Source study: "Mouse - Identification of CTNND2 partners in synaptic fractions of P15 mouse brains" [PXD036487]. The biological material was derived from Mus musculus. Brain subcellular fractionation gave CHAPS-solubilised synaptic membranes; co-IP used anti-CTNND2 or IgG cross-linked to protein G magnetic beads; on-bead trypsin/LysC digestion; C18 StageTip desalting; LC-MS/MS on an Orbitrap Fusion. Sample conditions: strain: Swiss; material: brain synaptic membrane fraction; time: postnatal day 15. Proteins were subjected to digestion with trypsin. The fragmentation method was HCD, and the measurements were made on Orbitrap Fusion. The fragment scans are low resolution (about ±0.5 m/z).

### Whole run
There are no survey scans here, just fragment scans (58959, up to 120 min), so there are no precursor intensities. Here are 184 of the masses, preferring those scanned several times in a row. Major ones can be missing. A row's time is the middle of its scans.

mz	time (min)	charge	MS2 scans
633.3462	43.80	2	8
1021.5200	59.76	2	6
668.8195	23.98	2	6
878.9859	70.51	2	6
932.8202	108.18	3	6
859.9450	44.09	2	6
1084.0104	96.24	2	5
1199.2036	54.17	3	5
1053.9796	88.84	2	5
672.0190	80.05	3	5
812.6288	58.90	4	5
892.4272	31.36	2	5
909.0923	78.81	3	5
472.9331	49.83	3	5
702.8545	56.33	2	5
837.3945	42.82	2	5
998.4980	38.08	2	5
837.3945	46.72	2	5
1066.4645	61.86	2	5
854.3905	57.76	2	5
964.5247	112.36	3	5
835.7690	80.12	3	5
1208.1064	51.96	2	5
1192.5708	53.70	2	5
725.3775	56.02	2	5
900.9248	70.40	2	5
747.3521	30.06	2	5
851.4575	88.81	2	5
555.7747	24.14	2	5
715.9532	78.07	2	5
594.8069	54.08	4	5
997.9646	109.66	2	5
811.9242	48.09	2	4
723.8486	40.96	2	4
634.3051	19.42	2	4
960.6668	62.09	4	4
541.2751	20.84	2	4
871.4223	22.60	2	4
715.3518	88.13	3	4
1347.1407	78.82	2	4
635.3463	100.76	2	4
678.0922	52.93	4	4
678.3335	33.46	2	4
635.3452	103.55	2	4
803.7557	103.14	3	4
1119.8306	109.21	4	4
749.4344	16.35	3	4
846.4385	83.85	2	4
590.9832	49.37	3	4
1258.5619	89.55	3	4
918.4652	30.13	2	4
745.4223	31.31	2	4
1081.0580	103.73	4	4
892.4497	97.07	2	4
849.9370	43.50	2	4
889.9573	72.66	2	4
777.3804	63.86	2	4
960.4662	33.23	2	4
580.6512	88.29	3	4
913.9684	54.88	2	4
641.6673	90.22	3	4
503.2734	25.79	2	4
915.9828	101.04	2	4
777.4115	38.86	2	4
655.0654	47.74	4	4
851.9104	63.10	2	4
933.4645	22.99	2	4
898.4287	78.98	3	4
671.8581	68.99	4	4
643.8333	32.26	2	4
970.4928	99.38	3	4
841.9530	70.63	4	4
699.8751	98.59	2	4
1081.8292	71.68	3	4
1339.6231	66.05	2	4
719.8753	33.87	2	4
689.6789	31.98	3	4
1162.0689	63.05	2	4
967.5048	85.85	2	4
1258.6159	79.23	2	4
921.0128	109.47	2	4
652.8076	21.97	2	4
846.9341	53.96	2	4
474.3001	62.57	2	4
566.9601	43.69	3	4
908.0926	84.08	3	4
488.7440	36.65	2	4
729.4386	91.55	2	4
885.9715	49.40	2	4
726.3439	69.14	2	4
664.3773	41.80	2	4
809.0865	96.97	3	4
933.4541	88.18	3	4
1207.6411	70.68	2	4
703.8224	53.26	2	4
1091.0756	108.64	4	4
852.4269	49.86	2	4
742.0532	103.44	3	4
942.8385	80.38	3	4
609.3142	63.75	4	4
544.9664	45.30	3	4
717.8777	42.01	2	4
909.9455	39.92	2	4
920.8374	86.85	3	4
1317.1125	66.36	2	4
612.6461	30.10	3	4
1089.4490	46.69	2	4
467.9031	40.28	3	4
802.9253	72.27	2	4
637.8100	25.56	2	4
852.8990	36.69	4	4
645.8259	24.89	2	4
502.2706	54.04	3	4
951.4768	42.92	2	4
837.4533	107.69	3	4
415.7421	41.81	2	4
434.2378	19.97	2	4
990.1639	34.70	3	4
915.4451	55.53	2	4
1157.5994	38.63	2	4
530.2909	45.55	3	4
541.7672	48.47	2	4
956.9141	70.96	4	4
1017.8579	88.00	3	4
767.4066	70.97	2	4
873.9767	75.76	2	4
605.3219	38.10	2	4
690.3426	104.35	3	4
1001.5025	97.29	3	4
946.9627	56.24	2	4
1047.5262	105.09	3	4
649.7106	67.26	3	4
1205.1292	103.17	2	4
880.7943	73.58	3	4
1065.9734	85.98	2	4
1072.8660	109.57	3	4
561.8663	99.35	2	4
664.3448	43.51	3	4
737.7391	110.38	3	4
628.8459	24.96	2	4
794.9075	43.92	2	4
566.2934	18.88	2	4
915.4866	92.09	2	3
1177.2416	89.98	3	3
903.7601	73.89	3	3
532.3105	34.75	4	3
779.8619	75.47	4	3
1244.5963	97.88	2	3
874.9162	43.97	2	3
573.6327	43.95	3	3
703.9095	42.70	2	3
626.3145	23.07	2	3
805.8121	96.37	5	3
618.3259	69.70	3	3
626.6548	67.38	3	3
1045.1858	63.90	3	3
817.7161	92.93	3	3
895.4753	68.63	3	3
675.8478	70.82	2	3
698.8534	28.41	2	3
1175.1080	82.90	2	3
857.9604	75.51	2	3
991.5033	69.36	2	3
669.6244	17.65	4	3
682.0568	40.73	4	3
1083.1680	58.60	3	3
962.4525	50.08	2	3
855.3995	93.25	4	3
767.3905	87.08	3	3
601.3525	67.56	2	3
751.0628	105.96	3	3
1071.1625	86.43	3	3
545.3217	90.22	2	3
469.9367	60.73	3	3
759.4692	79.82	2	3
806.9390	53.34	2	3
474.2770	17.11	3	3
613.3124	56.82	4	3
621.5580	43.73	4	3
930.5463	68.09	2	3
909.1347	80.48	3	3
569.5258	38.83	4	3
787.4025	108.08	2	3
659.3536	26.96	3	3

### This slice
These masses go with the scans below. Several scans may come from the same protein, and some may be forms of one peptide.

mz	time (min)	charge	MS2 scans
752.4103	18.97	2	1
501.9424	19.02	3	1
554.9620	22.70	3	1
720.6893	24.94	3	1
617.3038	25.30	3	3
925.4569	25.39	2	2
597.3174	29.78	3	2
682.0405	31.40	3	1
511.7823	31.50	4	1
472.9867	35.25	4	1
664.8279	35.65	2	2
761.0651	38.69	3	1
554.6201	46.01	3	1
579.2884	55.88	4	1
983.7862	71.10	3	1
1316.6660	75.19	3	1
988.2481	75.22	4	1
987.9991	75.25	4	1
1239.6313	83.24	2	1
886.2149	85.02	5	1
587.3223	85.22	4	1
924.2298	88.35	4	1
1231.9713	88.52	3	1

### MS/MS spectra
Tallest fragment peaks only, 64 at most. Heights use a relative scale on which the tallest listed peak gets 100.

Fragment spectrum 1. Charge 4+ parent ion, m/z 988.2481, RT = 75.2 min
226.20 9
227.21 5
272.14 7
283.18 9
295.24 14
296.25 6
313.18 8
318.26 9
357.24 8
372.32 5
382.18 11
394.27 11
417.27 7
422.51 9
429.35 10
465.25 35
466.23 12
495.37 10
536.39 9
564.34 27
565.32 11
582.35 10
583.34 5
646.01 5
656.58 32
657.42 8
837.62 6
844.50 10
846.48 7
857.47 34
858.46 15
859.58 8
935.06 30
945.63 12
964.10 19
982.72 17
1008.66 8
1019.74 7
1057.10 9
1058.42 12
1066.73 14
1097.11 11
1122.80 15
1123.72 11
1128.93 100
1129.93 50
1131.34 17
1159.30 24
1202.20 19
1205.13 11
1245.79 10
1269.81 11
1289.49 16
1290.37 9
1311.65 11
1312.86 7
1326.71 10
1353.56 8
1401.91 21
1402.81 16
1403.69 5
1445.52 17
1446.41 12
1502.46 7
Proposed sequence: FFVAVPGQVISPQSSSGGADLTADKAGSSAQEPSSQTPLK via the M+3 peak
Match confidence: 0.45
Close rivals: FFVAVPGQVISPQSSSGGADLTADKAGSSAQ(+0.98)EPSSQTPLK via the M+2 peak (0.20); FFVAVPGQVISPQSSSGGADLTADKAGSSAQEPSSQ(+0.98)TPLK via the M+2 peak (0.10); FFVAVPGQVISPQ(+0.98)SSSGGADLTADKAGSSAQEPSSQTPLK via the M+2 peak (0.10)
Either deamidation, or the instrument picked a heavier isotope.
Peak annotations (first sequence): 357.24: y3, 857.47: y8, 429.35: y8(2+), 1008.66: y20(2+), 1202.20: y25(2+), 1245.79: y26(2+), 1289.49: y27(2+), 1401.91: y29(2+), 935.06: y29(3+), 1445.52: y30(2+), 964.10: y30(3+), 1128.93: y35(3+), 295.24: b2, 394.27: b3, 465.25: b4, 564.34: b5, 846.48: b8, 945.63: b9, 1058.42: b10, 1057.10: y21-18(2+), 536.39: a5, 1353.56: y28(2+) or b13-17, 466.23: b4+i, 565.32: b5+i, 858.46: y8+i

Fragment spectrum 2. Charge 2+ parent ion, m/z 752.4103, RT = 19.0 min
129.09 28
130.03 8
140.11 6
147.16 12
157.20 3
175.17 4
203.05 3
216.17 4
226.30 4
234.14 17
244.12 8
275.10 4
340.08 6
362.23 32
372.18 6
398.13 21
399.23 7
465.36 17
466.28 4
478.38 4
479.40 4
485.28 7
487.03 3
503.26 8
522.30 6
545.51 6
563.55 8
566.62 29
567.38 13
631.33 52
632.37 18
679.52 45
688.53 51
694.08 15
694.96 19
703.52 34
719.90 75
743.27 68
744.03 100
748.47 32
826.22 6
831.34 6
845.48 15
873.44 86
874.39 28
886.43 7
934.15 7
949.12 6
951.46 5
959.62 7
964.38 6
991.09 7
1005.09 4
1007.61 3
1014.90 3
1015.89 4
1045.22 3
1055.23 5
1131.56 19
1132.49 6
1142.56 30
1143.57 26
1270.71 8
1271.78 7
Proposed sequence: RSSTLSQLPGDKSK
Match confidence: 0.99
Close rivals: none in contention
Peak annotations: 147.16: y1, 234.14: y2, 362.23: y3, 631.33: y6, 959.62: y9, 244.12: b2, 632.37: b6, 873.44: b8, 1142.56: b11, 1270.71: b12, 679.52: b13(2+), 845.48: a8, 129.09: a1 or y1-18, 743.27: p-18(2+), 874.39: b8+i, 1143.57: b11+i, 1271.78: b12+i

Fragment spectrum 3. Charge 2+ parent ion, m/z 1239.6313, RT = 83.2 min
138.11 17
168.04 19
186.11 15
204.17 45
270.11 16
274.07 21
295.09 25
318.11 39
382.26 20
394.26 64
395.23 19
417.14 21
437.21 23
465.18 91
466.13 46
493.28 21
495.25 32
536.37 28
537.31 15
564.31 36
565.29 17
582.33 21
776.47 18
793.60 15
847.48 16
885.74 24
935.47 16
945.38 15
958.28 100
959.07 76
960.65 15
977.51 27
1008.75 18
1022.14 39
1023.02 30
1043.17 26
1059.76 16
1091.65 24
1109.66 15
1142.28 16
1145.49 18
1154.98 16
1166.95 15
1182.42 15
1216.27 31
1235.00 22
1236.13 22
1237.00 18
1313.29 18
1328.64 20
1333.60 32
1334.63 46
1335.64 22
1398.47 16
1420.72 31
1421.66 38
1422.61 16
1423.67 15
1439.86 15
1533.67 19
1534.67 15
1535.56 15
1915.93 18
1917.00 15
Proposed sequence: FFVAVPGQVISPQSSSGGADLTADK
Match confidence: 0.90
Close rivals: none in contention
Peak annotations: 847.48: y9, 1333.60: y14, 1420.72: y15, 1533.67: y16, 958.28: y20(2+), 1043.17: y22(2+), 295.09: b2, 394.26: b3, 465.18: b4, 564.31: b5, 945.38: b9, 1145.49: b11, 417.14: y4-17, 437.21: a4, 536.37: a5, 395.23: b3+i, 565.29: b5+i, 1534.67: y16+i

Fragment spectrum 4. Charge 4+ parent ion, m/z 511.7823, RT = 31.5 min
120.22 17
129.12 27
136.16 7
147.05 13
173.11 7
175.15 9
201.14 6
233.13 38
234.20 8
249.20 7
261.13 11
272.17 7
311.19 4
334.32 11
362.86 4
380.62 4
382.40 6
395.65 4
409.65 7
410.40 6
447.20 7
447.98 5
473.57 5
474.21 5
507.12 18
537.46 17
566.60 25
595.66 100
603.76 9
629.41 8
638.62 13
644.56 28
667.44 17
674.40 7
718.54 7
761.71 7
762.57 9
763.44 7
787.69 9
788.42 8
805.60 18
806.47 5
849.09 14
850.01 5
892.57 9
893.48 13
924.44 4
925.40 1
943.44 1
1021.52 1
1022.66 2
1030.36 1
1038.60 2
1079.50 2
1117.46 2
Proposed sequence: LFSSSSNATKKPEPPVNLK
Match confidence: 0.99
Close rivals: none in contention
Peak annotations: 147.05: y1, 667.44: y6, 334.32: y6(2+), 893.48: y8, 447.20: y8(2+), 1021.52: y9, 718.54: y13(2+), 805.60: y15(2+), 537.46: y15(3+), 849.09: y16(2+), 892.57: y17(2+), 644.56: y18(3+), 261.13: b2, 129.12: y1-18, 233.13: a2, 566.60: y16(3+) or y10-18(2+), 595.66: y17(3+) or b17(3+), 120.22: imm. F

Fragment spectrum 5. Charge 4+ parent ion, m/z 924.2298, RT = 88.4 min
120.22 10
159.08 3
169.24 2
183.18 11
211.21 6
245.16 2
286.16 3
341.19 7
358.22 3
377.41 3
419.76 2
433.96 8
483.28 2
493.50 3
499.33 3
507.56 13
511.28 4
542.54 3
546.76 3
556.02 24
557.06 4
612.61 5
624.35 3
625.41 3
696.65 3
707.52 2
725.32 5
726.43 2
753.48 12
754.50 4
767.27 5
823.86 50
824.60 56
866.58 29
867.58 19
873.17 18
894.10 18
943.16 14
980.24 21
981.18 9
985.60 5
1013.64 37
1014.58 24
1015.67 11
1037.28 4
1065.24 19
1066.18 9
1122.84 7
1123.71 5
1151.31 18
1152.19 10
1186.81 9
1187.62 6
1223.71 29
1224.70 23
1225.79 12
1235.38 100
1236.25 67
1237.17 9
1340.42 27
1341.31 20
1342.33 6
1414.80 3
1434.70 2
Proposed sequence: ERPISLGIFPLPAGDGLLTPDTQKGGETPGSEQWK via the M+2 peak
Match confidence: 0.75
Close rivals: ERPISLGIFPLPAGDGLLTPDTQ(+0.98)KGGETPGSEQWK via the M+1 peak (0.15); ERPISLGIFPLPAGDGLLTPDTQKGGETPGSEQ(+0.98)WK via the M+1 peak (0.10)
Either deamidation, or the instrument picked a heavier isotope.
Peak annotations (first sequence): 824.60: y15(2+), 873.17: y16(2+), 980.24: y18(2+), 1065.24: y20(2+), 1151.31: y22(2+), 1186.81: y23(2+), 1235.38: y24(2+), 823.86: y24(3+), 1340.42: y26(2+), 894.10: y26(3+), 943.16: y27(3+), 286.16: b2, 753.48: b7, 377.41: b7(2+), 866.58: b8, 433.96: b8(2+), 1013.64: b9, 507.56: b9(2+), 556.02: b10(2+), 1223.71: b11, 612.61: b11(2+), 1414.80: y13-17, 985.60: a9, 120.22: imm. F, 159.08: imm. W, 754.50: b7+i, 1014.58: b9+i, 1224.70: b11+i

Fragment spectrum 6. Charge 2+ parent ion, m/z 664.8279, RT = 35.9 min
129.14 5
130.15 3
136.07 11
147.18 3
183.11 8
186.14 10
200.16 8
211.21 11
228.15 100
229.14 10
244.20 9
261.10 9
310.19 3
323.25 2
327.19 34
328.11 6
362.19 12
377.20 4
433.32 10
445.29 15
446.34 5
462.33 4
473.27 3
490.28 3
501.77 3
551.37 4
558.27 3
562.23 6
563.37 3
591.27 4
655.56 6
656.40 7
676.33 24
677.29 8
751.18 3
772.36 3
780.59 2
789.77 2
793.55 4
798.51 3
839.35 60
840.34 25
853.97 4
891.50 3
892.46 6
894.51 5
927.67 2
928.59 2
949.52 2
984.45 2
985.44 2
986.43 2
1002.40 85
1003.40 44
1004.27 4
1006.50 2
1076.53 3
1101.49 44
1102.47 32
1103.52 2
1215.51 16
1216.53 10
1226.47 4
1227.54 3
Proposed sequence: INVYYNEATGGK
Match confidence: 0.99
Close rivals: none in contention
Peak annotations: 147.18: y1, 261.10: y3, 362.19: y4, 433.32: y5, 562.23: y6, 676.33: y7, 839.35: y8, 1002.40: y9, 501.77: y9(2+), 1101.49: y10, 551.37: y10(2+), 1215.51: y11, 228.15: b2, 327.19: b3, 490.28: b4, 129.14: y1-18, 186.14: y2-18, 244.20: y3-17, 984.45: y9-18, 211.21: b2-17, 310.19: b3-17, 473.27: b4-17, 949.52: b8-18, 200.16: a2, 462.33: a4, 136.07: imm. Y, 563.37: y6+i, 677.29: y7+i, 840.34: y8+i, 1003.40: y9+i, 1102.47: y10+i, 1216.53: y11+i

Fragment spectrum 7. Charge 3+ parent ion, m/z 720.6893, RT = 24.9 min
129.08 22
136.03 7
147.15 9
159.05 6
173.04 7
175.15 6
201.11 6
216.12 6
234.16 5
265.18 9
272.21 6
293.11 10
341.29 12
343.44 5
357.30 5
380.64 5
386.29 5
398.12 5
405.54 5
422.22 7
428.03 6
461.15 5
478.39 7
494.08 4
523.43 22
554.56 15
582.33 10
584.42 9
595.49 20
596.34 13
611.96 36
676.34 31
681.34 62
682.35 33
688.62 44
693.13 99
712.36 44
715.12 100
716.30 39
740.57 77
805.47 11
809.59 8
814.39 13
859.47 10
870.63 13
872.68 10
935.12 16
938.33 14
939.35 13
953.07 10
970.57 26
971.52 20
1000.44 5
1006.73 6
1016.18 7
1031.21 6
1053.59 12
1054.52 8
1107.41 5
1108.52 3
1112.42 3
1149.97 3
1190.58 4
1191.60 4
Proposed sequence: VRAAAEDAWHDEKPPQSPR
Match confidence: 0.99
Close rivals: none in contention
Peak annotations: 175.15: y1, 272.21: y2, 584.42: y5, 681.34: y6, 809.59: y7, 405.54: y7(2+), 938.33: y8, 1053.59: y9, 1190.58: y10, 688.62: y11(2+), 953.07: y17(2+), 1031.21: y18(2+), 129.08: b2(2+), 398.12: b4, 357.30: b7(2+), 970.57: b9, 1107.41: b10, 554.56: b10(2+), 611.96: b11(2+), 676.34: b12(2+), 740.57: b13(2+), 341.29: y6(2+) or y3-18, 715.12: p-18(3+), 159.05: imm. W, 682.35: y6+i, 971.52: b9+i, 1054.52: y9+i, 1108.52: b10+i

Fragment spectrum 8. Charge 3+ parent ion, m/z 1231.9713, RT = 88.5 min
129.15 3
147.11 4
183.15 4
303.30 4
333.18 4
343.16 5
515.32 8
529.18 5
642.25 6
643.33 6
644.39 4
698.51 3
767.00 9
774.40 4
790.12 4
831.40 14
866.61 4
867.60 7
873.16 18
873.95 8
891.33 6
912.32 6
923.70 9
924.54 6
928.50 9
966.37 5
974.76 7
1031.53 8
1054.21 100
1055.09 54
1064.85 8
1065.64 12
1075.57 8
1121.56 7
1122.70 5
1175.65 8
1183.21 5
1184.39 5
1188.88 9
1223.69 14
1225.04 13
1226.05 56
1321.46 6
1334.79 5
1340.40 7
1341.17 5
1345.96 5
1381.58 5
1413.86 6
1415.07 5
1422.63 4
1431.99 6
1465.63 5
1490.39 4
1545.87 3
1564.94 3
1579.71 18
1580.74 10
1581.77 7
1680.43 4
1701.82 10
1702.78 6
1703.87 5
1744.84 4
Proposed sequence: ERPISLGIFPLPAGDGLLTPDTQKGGETPGSEQWK via the M+2 peak
Match confidence: 0.90
Close rivals: none in contention
Peak annotations: 147.11: y1, 333.18: y2, 831.40: y7, 1175.65: y11, 767.00: y14(2+), 1744.84: y16, 873.16: y16(2+), 923.70: y17(2+), 1064.85: y20(2+), 1340.40: y26(2+), 866.61: b8, 1223.69: b11, 867.60: b17(2+), 1680.43: b33(2+), 129.15: y1-18, 1545.87: b15-18

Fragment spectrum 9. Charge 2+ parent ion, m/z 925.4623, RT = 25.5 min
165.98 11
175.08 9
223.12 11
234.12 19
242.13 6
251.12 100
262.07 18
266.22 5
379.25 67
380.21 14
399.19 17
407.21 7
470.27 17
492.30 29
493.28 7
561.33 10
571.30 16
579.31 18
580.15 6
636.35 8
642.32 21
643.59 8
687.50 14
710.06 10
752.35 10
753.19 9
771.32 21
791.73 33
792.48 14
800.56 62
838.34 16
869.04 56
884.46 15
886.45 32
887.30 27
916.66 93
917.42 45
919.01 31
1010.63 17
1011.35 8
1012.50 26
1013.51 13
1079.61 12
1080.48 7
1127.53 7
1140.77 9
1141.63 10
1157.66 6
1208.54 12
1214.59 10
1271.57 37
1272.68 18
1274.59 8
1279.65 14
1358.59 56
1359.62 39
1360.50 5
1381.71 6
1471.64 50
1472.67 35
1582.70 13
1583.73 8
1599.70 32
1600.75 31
Proposed sequence: LHQLSGSDQLEATAHSR
Match confidence: 0.99
Close rivals: none in contention
Peak annotations: 175.08: y1, 262.07: y2, 399.19: y3, 470.27: y4, 571.30: y5, 642.32: y6, 771.32: y7, 884.46: y8, 1012.50: y9, 1127.53: y10, 1214.59: y11, 1271.57: y12, 1358.59: y13, 1471.64: y14, 1599.70: y15, 800.56: y15(2+), 869.04: y16(2+), 251.12: b2, 379.25: b3, 492.30: b4, 579.31: b5, 636.35: b6, 838.34: b8, 1079.61: b10, 1208.54: b11, 1279.65: b12, 1582.70: y15-17, 234.12: b2-17, 561.33: b5-18, 223.12: a2, 916.66: p-18(2+), 380.21: b3+i, 493.28: b4+i, 580.15: b5+i, 1013.51: y9+i, 1080.48: b10+i, 1272.68: y12+i, 1359.62: y13+i, 1472.67: y14+i, 1583.73: y15-17+i, 1600.75: y15+i

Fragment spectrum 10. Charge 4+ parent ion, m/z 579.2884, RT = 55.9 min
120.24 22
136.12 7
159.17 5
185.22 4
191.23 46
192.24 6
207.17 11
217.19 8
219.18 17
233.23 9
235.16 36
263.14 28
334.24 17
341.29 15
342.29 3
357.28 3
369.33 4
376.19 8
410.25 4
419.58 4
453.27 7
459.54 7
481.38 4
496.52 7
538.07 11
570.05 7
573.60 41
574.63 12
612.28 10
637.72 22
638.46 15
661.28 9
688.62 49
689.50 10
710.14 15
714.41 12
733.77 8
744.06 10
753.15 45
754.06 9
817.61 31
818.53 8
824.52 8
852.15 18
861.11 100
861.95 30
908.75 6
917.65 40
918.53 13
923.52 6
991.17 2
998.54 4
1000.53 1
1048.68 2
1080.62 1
Proposed sequence: AFDFLSEETEASLASRREQK
Match confidence: 0.99
Close rivals: none in contention
Peak annotations: 538.07: y9(2+), 573.60: y10(2+), 688.62: y12(2+), 459.54: y12(3+), 753.15: y13(2+), 817.61: y14(2+), 861.11: y15(2+), 917.65: y16(2+), 991.17: y17(2+), 661.28: y17(3+), 219.18: b2, 334.24: b3, 481.38: b4, 341.29: b6(2+), 744.06: y13-18(2+), 852.15: y15-18(2+), 191.23: a2, 637.72: y11(2+) or b17(3+), 120.24: imm. F

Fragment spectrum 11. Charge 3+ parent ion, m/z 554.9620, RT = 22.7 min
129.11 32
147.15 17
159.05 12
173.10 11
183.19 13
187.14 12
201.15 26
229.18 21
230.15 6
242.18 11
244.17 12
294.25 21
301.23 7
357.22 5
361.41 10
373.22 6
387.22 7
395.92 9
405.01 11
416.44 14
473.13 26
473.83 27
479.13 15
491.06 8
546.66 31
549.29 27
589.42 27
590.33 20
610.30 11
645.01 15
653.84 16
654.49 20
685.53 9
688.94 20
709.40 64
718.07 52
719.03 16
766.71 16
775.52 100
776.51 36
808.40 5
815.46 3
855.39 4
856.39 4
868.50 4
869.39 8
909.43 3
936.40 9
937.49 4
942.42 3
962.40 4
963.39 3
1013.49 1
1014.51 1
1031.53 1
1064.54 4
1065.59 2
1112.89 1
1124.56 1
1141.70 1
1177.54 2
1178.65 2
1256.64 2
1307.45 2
Proposed sequence: LDQELKEQQKEFK
Match confidence: 0.99
Close rivals: none in contention
Peak annotations: 147.15: y1, 294.25: y2, 936.40: y7, 1064.54: y8, 1177.54: y9, 589.42: y9(2+), 653.84: y10(2+), 718.07: y11(2+), 479.13: y11(3+), 775.52: y12(2+), 229.18: b2, 357.22: b3, 685.53: b11(2+), 129.11: y1-18, 645.01: y10-18(2+), 201.15: a2, 549.29: p-18(3+), 937.49: y7+i, 1065.59: y8+i

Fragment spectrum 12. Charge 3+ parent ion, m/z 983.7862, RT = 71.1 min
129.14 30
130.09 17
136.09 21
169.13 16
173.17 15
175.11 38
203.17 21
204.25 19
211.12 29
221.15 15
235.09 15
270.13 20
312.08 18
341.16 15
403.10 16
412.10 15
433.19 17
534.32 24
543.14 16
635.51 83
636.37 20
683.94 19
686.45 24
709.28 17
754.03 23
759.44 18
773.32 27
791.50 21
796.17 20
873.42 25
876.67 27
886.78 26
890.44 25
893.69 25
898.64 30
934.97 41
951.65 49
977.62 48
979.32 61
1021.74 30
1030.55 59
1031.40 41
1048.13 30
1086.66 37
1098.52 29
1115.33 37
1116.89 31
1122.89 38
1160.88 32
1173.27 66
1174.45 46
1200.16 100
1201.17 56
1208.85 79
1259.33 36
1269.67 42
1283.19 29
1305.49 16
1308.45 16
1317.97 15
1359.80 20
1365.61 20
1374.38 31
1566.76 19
Proposed sequence: MADDTADGLSAPHTPVTPGAASLCSFSSSR
Match confidence: 0.90
Close rivals: none in contention
Peak annotations: 773.32: y7, 1269.67: y13, 635.51: y13(2+), 1566.76: y16, 951.65: y19(2+), 1030.55: y21(2+), 1173.27: y24(2+), 1208.85: y25(2+), 1259.33: y26(2+), 1374.38: y28(2+), 203.17: b2, 433.19: b4, 534.32: b5, 890.44: b9, 1098.52: y11-17, 1021.74: y21-18(2+), 175.11: y1 or a2, 1115.33: y11 or y23(2+)

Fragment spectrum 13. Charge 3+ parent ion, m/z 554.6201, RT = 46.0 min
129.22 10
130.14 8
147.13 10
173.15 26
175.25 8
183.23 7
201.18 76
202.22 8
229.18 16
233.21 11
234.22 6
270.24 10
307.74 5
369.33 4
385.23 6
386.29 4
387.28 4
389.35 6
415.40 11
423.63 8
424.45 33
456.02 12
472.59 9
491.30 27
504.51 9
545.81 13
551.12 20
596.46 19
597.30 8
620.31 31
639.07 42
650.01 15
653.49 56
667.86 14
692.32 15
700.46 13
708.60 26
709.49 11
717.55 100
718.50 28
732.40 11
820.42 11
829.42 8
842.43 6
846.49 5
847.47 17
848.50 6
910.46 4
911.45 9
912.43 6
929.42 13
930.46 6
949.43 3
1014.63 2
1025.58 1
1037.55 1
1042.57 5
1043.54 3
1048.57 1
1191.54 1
Proposed sequence: DLQTRVESLESQTR
Match confidence: 0.99
Close rivals: none in contention
Peak annotations: 175.25: y1, 491.30: y4, 620.31: y5, 820.42: y7, 949.43: y8, 1048.57: y9, 653.49: y11(2+), 717.55: y12(2+), 229.18: b2, 307.74: b5(2+), 842.43: b7, 929.42: b8, 1042.57: b9, 387.28: y3-17, 708.60: y12-18(2+), 911.45: b8-18, 1025.58: b9-17, 201.18: a2, 930.46: b8+i, 1043.54: b9+i

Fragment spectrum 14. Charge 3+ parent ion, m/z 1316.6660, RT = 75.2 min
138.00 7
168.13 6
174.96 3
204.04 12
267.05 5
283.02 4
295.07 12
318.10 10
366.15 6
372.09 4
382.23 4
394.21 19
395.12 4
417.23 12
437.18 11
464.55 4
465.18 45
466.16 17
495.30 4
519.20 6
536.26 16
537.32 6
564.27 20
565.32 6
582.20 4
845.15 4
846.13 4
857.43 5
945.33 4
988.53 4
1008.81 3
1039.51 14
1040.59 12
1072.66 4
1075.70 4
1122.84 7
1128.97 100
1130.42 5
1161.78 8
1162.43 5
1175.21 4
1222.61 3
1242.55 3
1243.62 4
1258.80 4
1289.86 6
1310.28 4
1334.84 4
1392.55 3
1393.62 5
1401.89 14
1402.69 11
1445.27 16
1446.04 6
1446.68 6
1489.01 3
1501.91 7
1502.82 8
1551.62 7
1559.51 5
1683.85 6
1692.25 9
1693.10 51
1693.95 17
Proposed sequence: FFVAVPGQVISPQSSSGGADLTADKAGSSAQEPSSQTPLK via the M+1 peak
Match confidence: 0.85
Close rivals: none in contention
Peak annotations: 857.43: y8, 1008.81: y20(2+), 1401.89: y29(2+), 1445.27: y30(2+), 1501.91: y31(2+), 1692.25: y35(2+), 1128.97: y35(3+), 1161.78: y36(3+), 295.07: b2, 394.21: b3, 465.18: b4, 564.27: b5, 945.33: b9, 1242.55: b12, 267.05: a2, 366.15: a3, 437.18: a4, 536.26: a5, 395.12: b3+i, 466.16: b4+i, 565.32: b5+i

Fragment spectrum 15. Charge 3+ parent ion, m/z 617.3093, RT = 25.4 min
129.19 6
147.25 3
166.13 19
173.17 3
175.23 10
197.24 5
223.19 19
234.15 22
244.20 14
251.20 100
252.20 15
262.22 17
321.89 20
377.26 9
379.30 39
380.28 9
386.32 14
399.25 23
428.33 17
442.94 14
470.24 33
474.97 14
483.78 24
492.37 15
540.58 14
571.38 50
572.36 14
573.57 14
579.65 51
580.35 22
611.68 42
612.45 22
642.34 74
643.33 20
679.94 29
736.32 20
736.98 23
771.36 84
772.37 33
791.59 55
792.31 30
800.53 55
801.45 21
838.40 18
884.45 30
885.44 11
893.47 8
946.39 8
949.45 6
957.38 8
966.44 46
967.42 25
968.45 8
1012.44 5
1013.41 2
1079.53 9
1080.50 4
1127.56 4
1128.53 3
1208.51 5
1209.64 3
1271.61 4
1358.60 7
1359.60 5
The same neutral mass as scan 9, at another charge and at about the same time. Shared peaks include that scan's y6, y7, y8, y9, y10, y12, y13 and y15(2+).
Proposed sequence: LHQLSGSDQLEATAHSR
Match confidence: 0.99
Close rivals: none in contention
Peak annotations: 175.23: y1, 262.22: y2, 399.25: y3, 470.24: y4, 571.38: y5, 642.34: y6, 321.89: y6(2+), 771.36: y7, 386.32: y7(2+), 884.45: y8, 442.94: y8(2+), 1012.44: y9, 1127.56: y10, 1271.61: y12, 1358.60: y13, 679.94: y13(2+), 736.32: y14(2+), 800.53: y15(2+), 579.65: y16(3+), 251.20: b2, 379.30: b3, 492.37: b4, 966.44: b9, 483.78: b9(2+), 1079.53: b10, 540.58: b10(2+), 1208.51: b11, 244.20: y2-18, 791.59: y15-18(2+), 234.15: b2-17, 949.45: b9-17, 474.97: b9-18(2+), 223.19: a2, 838.40: b8 or b16(2+), 611.68: p-18(3+), 380.28: b3+i, 572.36: y5+i, 643.33: y6+i, 772.37: y7+i, 885.44: y8+i, 967.42: b9+i, 1013.41: y9+i, 1080.50: b10+i, 1128.53: y10+i, 1209.64: b11+i, 1359.60: y13+i

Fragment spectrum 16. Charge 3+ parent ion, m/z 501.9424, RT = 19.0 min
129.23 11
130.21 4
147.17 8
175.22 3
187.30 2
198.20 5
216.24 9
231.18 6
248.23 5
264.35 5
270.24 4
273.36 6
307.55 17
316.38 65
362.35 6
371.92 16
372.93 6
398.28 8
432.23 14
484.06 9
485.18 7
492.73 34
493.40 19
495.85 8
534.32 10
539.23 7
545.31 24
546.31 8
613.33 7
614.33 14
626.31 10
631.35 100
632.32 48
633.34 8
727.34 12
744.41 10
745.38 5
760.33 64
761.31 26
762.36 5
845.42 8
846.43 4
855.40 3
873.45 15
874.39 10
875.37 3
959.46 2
Same neutral mass as scan 2, in a different charge state and at about the same time. Recurring here: scan 2's b8, y1, y3, y6 and y9.
Proposed sequence: RSSTLSQLPGDKSK
Match confidence: 0.99
Close rivals: none in contention
Peak annotations: 147.17: y1, 362.35: y3, 534.32: y5, 631.35: y6, 316.38: y6(2+), 744.41: y7, 959.46: y9, 432.23: b4, 545.31: b5, 273.36: b5(2+), 760.33: b7, 873.45: b8, 613.33: y6-18, 371.92: b7-18(2+), 129.23: a1 or y1-18, 614.33: b6-18 or y6-17, 495.85: p-18(3+), 546.31: b5+i, 745.38: y7+i, 761.31: b7+i, 874.39: b8+i

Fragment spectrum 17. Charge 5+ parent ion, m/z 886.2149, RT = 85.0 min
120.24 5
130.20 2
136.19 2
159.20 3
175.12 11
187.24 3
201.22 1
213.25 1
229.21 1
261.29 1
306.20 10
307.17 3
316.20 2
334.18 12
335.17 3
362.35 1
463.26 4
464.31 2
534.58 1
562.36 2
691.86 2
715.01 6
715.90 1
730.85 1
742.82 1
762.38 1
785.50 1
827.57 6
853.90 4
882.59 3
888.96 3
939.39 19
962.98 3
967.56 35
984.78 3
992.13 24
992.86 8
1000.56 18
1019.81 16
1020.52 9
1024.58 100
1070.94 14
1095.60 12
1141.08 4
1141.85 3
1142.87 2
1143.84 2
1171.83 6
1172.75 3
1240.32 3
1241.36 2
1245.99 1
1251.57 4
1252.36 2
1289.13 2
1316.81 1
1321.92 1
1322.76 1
Proposed sequence: FWEVISDEHGIDPTGTYHGDSDLQLERINVYYNEATGGK via the M+1 peak
Match confidence: 0.35
Close rivals: FWEVISDEHGIDPTGTYHGDSDLQLERINVYYN(+0.98)EATGGK (0.15); FWEVISDEHGIDPTGTYHGDSDLQLERIN(+0.98)VYYNEATGGK (0.15); FWEVISDEHGIDPTGTYHGDSDLQ(+0.98)LERINVYYNEATGGK (0.15)
Peak annotations (first sequence): 984.78: y17(2+), 1171.83: y21(2+), 1240.32: y22(2+), 967.56: y26(3+), 1000.56: y27(3+), 1095.60: y30(3+), 1141.08: y31(3+), 334.18: b2, 463.26: b3, 187.24: y2-17, 316.20: b2-18, 306.20: a2, 882.59: p-18(5+), 159.20: imm. W, 464.31: b3+i

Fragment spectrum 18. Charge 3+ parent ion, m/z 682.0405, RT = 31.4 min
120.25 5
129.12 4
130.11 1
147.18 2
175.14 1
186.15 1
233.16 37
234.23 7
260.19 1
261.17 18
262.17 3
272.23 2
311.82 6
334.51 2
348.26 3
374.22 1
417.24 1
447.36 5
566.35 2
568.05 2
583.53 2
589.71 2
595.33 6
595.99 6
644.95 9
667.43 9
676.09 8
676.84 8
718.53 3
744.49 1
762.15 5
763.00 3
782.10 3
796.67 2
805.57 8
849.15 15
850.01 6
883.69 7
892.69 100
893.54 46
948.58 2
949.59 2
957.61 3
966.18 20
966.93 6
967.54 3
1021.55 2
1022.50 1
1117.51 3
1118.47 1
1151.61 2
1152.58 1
The same neutral mass as scan 4, at another charge and at about the same time. Shared peaks include that scan's y6, y6(2+), y8(2+), y9, y13(2+), y15(2+), y16(2+) and y17(2+).
Proposed sequence: LFSSSSNATKKPEPPVNLK
Match confidence: 0.99
Close rivals: none in contention
Peak annotations: 147.18: y1, 667.43: y6, 334.51: y6(2+), 447.36: y8(2+), 1021.55: y9, 718.53: y13(2+), 762.15: y14(2+), 805.57: y15(2+), 849.15: y16(2+), 892.69: y17(2+), 966.18: y18(2+), 261.17: b2, 348.26: b3, 1151.61: b11, 129.12: y1-18, 233.16: a2, 676.09: p-18(3+), 120.25: imm. F, 1022.50: y9+i, 1152.58: b11+i

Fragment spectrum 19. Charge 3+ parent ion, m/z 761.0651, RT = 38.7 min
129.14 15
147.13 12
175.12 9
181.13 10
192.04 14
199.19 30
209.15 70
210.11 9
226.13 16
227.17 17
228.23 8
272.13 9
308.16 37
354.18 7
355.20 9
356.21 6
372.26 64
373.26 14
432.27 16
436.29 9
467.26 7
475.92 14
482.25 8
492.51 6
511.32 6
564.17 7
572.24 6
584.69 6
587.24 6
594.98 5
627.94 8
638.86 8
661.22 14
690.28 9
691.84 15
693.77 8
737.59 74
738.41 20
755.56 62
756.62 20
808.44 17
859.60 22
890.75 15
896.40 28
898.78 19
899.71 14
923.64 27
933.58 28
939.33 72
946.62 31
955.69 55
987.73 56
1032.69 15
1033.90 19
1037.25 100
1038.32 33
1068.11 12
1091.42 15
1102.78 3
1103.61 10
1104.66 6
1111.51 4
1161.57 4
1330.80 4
Proposed sequence: AHVQKEDGRVQAFGWSLPQK
Match confidence: 0.99
Close rivals: none in contention
Peak annotations: 147.13: y1, 372.26: y3, 1161.57: y10, 737.59: y13(2+), 859.60: y15(2+), 923.64: y16(2+), 987.73: y17(2+), 1037.25: y18(2+), 691.84: y18(3+), 209.15: b2, 308.16: b3, 436.29: b4, 808.44: b7, 511.32: b9(2+), 955.69: b17(2+), 1068.11: b19(2+), 129.14: y1-18, 354.18: y3-18, 355.20: y3-17, 1103.61: b10-17, 946.62: b17-18(2+), 181.13: a2, 373.26: y3+i, 1104.66: b10-17+i

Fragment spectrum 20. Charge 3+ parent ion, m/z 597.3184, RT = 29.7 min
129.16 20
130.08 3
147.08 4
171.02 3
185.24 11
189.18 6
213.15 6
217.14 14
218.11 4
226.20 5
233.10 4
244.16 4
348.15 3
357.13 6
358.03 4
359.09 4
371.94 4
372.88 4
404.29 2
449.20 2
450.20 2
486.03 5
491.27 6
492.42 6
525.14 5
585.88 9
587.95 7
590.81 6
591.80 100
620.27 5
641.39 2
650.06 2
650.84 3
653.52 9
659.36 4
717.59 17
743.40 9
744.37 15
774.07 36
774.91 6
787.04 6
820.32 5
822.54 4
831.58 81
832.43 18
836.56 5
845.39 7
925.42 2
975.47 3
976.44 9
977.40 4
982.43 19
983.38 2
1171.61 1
Against scan 13, the neutral mass is about 128.09 Da heavier. Shared peaks include scan 13's y4, y5, y7, y11(2+) and y12(2+). Moved by the same mass: scan 13's b2 to 357.13 (b3 here).
Proposed sequence: KDLQTRVESLESQTR
Match confidence: 0.99
Close rivals: none in contention
Peak annotations: 404.29: y3, 491.27: y4, 620.27: y5, 820.32: y7, 653.52: y11(2+), 717.59: y12(2+), 774.07: y13(2+), 831.58: y14(2+), 244.16: b2, 357.13: b3, 585.88: b10(2+)

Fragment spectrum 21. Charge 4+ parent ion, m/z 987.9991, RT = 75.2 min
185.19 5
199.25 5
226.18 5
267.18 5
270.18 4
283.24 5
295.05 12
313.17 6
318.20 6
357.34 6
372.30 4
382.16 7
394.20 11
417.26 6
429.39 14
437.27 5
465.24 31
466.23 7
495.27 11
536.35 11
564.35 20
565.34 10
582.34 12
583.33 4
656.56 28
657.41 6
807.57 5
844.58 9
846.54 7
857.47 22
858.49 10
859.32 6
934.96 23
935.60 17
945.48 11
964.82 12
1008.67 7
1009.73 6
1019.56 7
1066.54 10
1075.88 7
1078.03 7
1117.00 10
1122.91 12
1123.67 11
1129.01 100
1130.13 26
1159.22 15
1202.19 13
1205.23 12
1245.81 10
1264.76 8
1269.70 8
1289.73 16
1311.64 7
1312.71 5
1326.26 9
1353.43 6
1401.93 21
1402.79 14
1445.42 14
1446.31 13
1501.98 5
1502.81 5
Proposed sequence: FFVAVPGQVISPQSSSGGADLTADKAGSSAQEPSSQTPLK via the M+2 peak
Match confidence: 0.85
Close rivals: none in contention
Peak annotations: 357.34: y3, 857.47: y8, 429.39: y8(2+), 1008.67: y20(2+), 1202.19: y25(2+), 1245.81: y26(2+), 1353.43: y28(2+), 1401.93: y29(2+), 934.96: y29(3+), 1445.42: y30(2+), 1501.98: y31(2+), 1129.01: y35(3+), 295.05: b2, 394.20: b3, 465.24: b4, 564.35: b5, 846.54: b8, 945.48: b9, 267.18: a2, 437.27: a4, 536.35: a5, 466.23: b4+i, 858.49: y8+i

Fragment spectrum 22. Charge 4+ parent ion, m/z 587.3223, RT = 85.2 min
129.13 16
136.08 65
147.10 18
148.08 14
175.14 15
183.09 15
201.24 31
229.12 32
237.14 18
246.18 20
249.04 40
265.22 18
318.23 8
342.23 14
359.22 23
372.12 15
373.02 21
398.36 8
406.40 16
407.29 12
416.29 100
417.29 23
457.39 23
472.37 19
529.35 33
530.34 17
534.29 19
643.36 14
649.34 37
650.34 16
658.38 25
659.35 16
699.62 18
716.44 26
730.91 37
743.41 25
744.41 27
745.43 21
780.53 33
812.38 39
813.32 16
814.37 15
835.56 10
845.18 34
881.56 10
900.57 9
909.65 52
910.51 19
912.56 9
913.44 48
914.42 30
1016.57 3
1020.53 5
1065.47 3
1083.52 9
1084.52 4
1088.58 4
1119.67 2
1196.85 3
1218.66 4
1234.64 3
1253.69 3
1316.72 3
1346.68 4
Proposed sequence: DKEVLSYLNRLEVEELGLAR
Match confidence: 0.99
Close rivals: none in contention
Peak annotations: 175.14: y1, 246.18: y2, 359.22: y3, 416.29: y4, 529.35: y5, 265.22: y5(2+), 658.38: y6, 643.36: y11(2+), 881.56: y15(2+), 744.41: y19(3+), 472.37: b4, 835.56: b7, 1218.66: b10, 730.91: b12(2+), 780.53: b13(2+), 845.18: b14(2+), 909.65: b15(2+), 229.12: y2-17, 342.23: y3-17, 398.36: y4-18, 900.57: b15-18(2+), 136.08: imm. Y, 417.29: y4+i

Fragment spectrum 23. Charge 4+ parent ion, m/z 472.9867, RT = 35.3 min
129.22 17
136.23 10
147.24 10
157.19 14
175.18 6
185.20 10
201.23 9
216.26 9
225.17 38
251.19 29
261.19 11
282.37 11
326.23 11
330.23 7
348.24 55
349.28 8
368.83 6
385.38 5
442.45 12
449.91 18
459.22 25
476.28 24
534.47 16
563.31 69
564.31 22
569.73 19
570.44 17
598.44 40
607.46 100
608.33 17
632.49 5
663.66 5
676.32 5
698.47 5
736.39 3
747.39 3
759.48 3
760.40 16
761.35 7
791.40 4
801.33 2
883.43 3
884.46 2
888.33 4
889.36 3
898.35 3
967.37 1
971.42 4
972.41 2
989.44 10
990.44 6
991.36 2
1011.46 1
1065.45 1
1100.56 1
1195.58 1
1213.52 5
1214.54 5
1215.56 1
Proposed sequence: SHTSLKDELSDISQGGSK
Match confidence: 0.99
Close rivals: none in contention
Peak annotations: 147.24: y1, 348.24: y4, 476.28: y5, 563.31: y6, 282.37: y6(2+), 676.32: y7, 791.40: y8, 225.17: b2, 326.23: b3, 898.35: b8, 449.91: b8(2+), 1213.52: b11, 607.46: b11(2+), 129.22: y1-18, 216.26: y2-18, 330.23: y4-18, 459.22: y5-17, 598.44: b11-18(2+), 698.47: b13-18(2+), 564.31: y6+i

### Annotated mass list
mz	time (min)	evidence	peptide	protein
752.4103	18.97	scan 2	RSSTLSQLPGDKSK	Spag9
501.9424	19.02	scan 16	RSSTLSQLPGDKSK	Spag9
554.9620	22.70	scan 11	LDQELKEQQKEFK	Spag9
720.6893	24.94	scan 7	VRAAAEDAWHDEKPPQSPR	Tspyl5
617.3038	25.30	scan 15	LHQLSGSDQLEATAHSR	Spag9
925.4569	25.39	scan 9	LHQLSGSDQLEATAHSR	Spag9
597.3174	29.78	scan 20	KDLQTRVESLESQTR	Spag9
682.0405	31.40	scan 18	LFSSSSNATKKPEPPVNLK	Spag9
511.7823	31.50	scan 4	LFSSSSNATKKPEPPVNLK	Spag9
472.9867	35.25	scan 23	SHTSLKDELSDISQGGSK	a variant or close relative of Spag9
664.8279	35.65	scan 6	INVYYNEATGGK	Tubb4b
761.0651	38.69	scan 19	AHVQKEDGRVQAFGWSLPQK	Spag9
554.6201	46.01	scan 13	DLQTRVESLESQTR	Spag9
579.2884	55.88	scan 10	AFDFLSEETEASLASRREQK	Spag9
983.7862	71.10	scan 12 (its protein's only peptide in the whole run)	MADDTADGLSAPHTPVTPGAASLCSFSSSR	Rhbdf1 (rests on one peptide)
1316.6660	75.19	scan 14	FFVAVPGQVISPQSSSGGADLTADKAGSSAQEPSSQTPLK via the M+1 peak	Spag9
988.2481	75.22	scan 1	FFVAVPGQVISPQSSSGGADLTADKAGSSAQEPSSQTPLK via the M+3 peak (uncertain)	Spag9
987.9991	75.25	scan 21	FFVAVPGQVISPQSSSGGADLTADKAGSSAQEPSSQTPLK via the M+2 peak	Spag9
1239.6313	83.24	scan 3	FFVAVPGQVISPQSSSGGADLTADK	Spag9
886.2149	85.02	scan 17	FWEVISDEHGIDPTGTYHGDSDLQLERINVYYNEATGGK via the M+1 peak (only a guess)	Tubb4b, if the peptide is right
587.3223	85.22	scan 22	DKEVLSYLNRLEVEELGLAR	Tspyl5
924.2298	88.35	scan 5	ERPISLGIFPLPAGDGLLTPDTQKGGETPGSEQWK via the M+2 peak (uncertain)	Spag9
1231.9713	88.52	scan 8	ERPISLGIFPLPAGDGLLTPDTQKGGETPGSEQWK via the M+2 peak	Spag9

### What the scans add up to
- Scans 1, 2, 3, 4, 5, 8, 9, 10, 11, 13, 14, 15, 16, 18, 19, 20, 21 and 23: 12 peptides of C-Jun-amino-terminal kinase-interacting protein 4 (Spag9, Q58A65) or of its close relatives.
- Scans 7 and 22: 2 peptides of Testis-specific Y-encoded-like protein 5 (Tspyl5, Q69ZB3). These scans cover residues 25-43 and 264-283 of its 406 residues.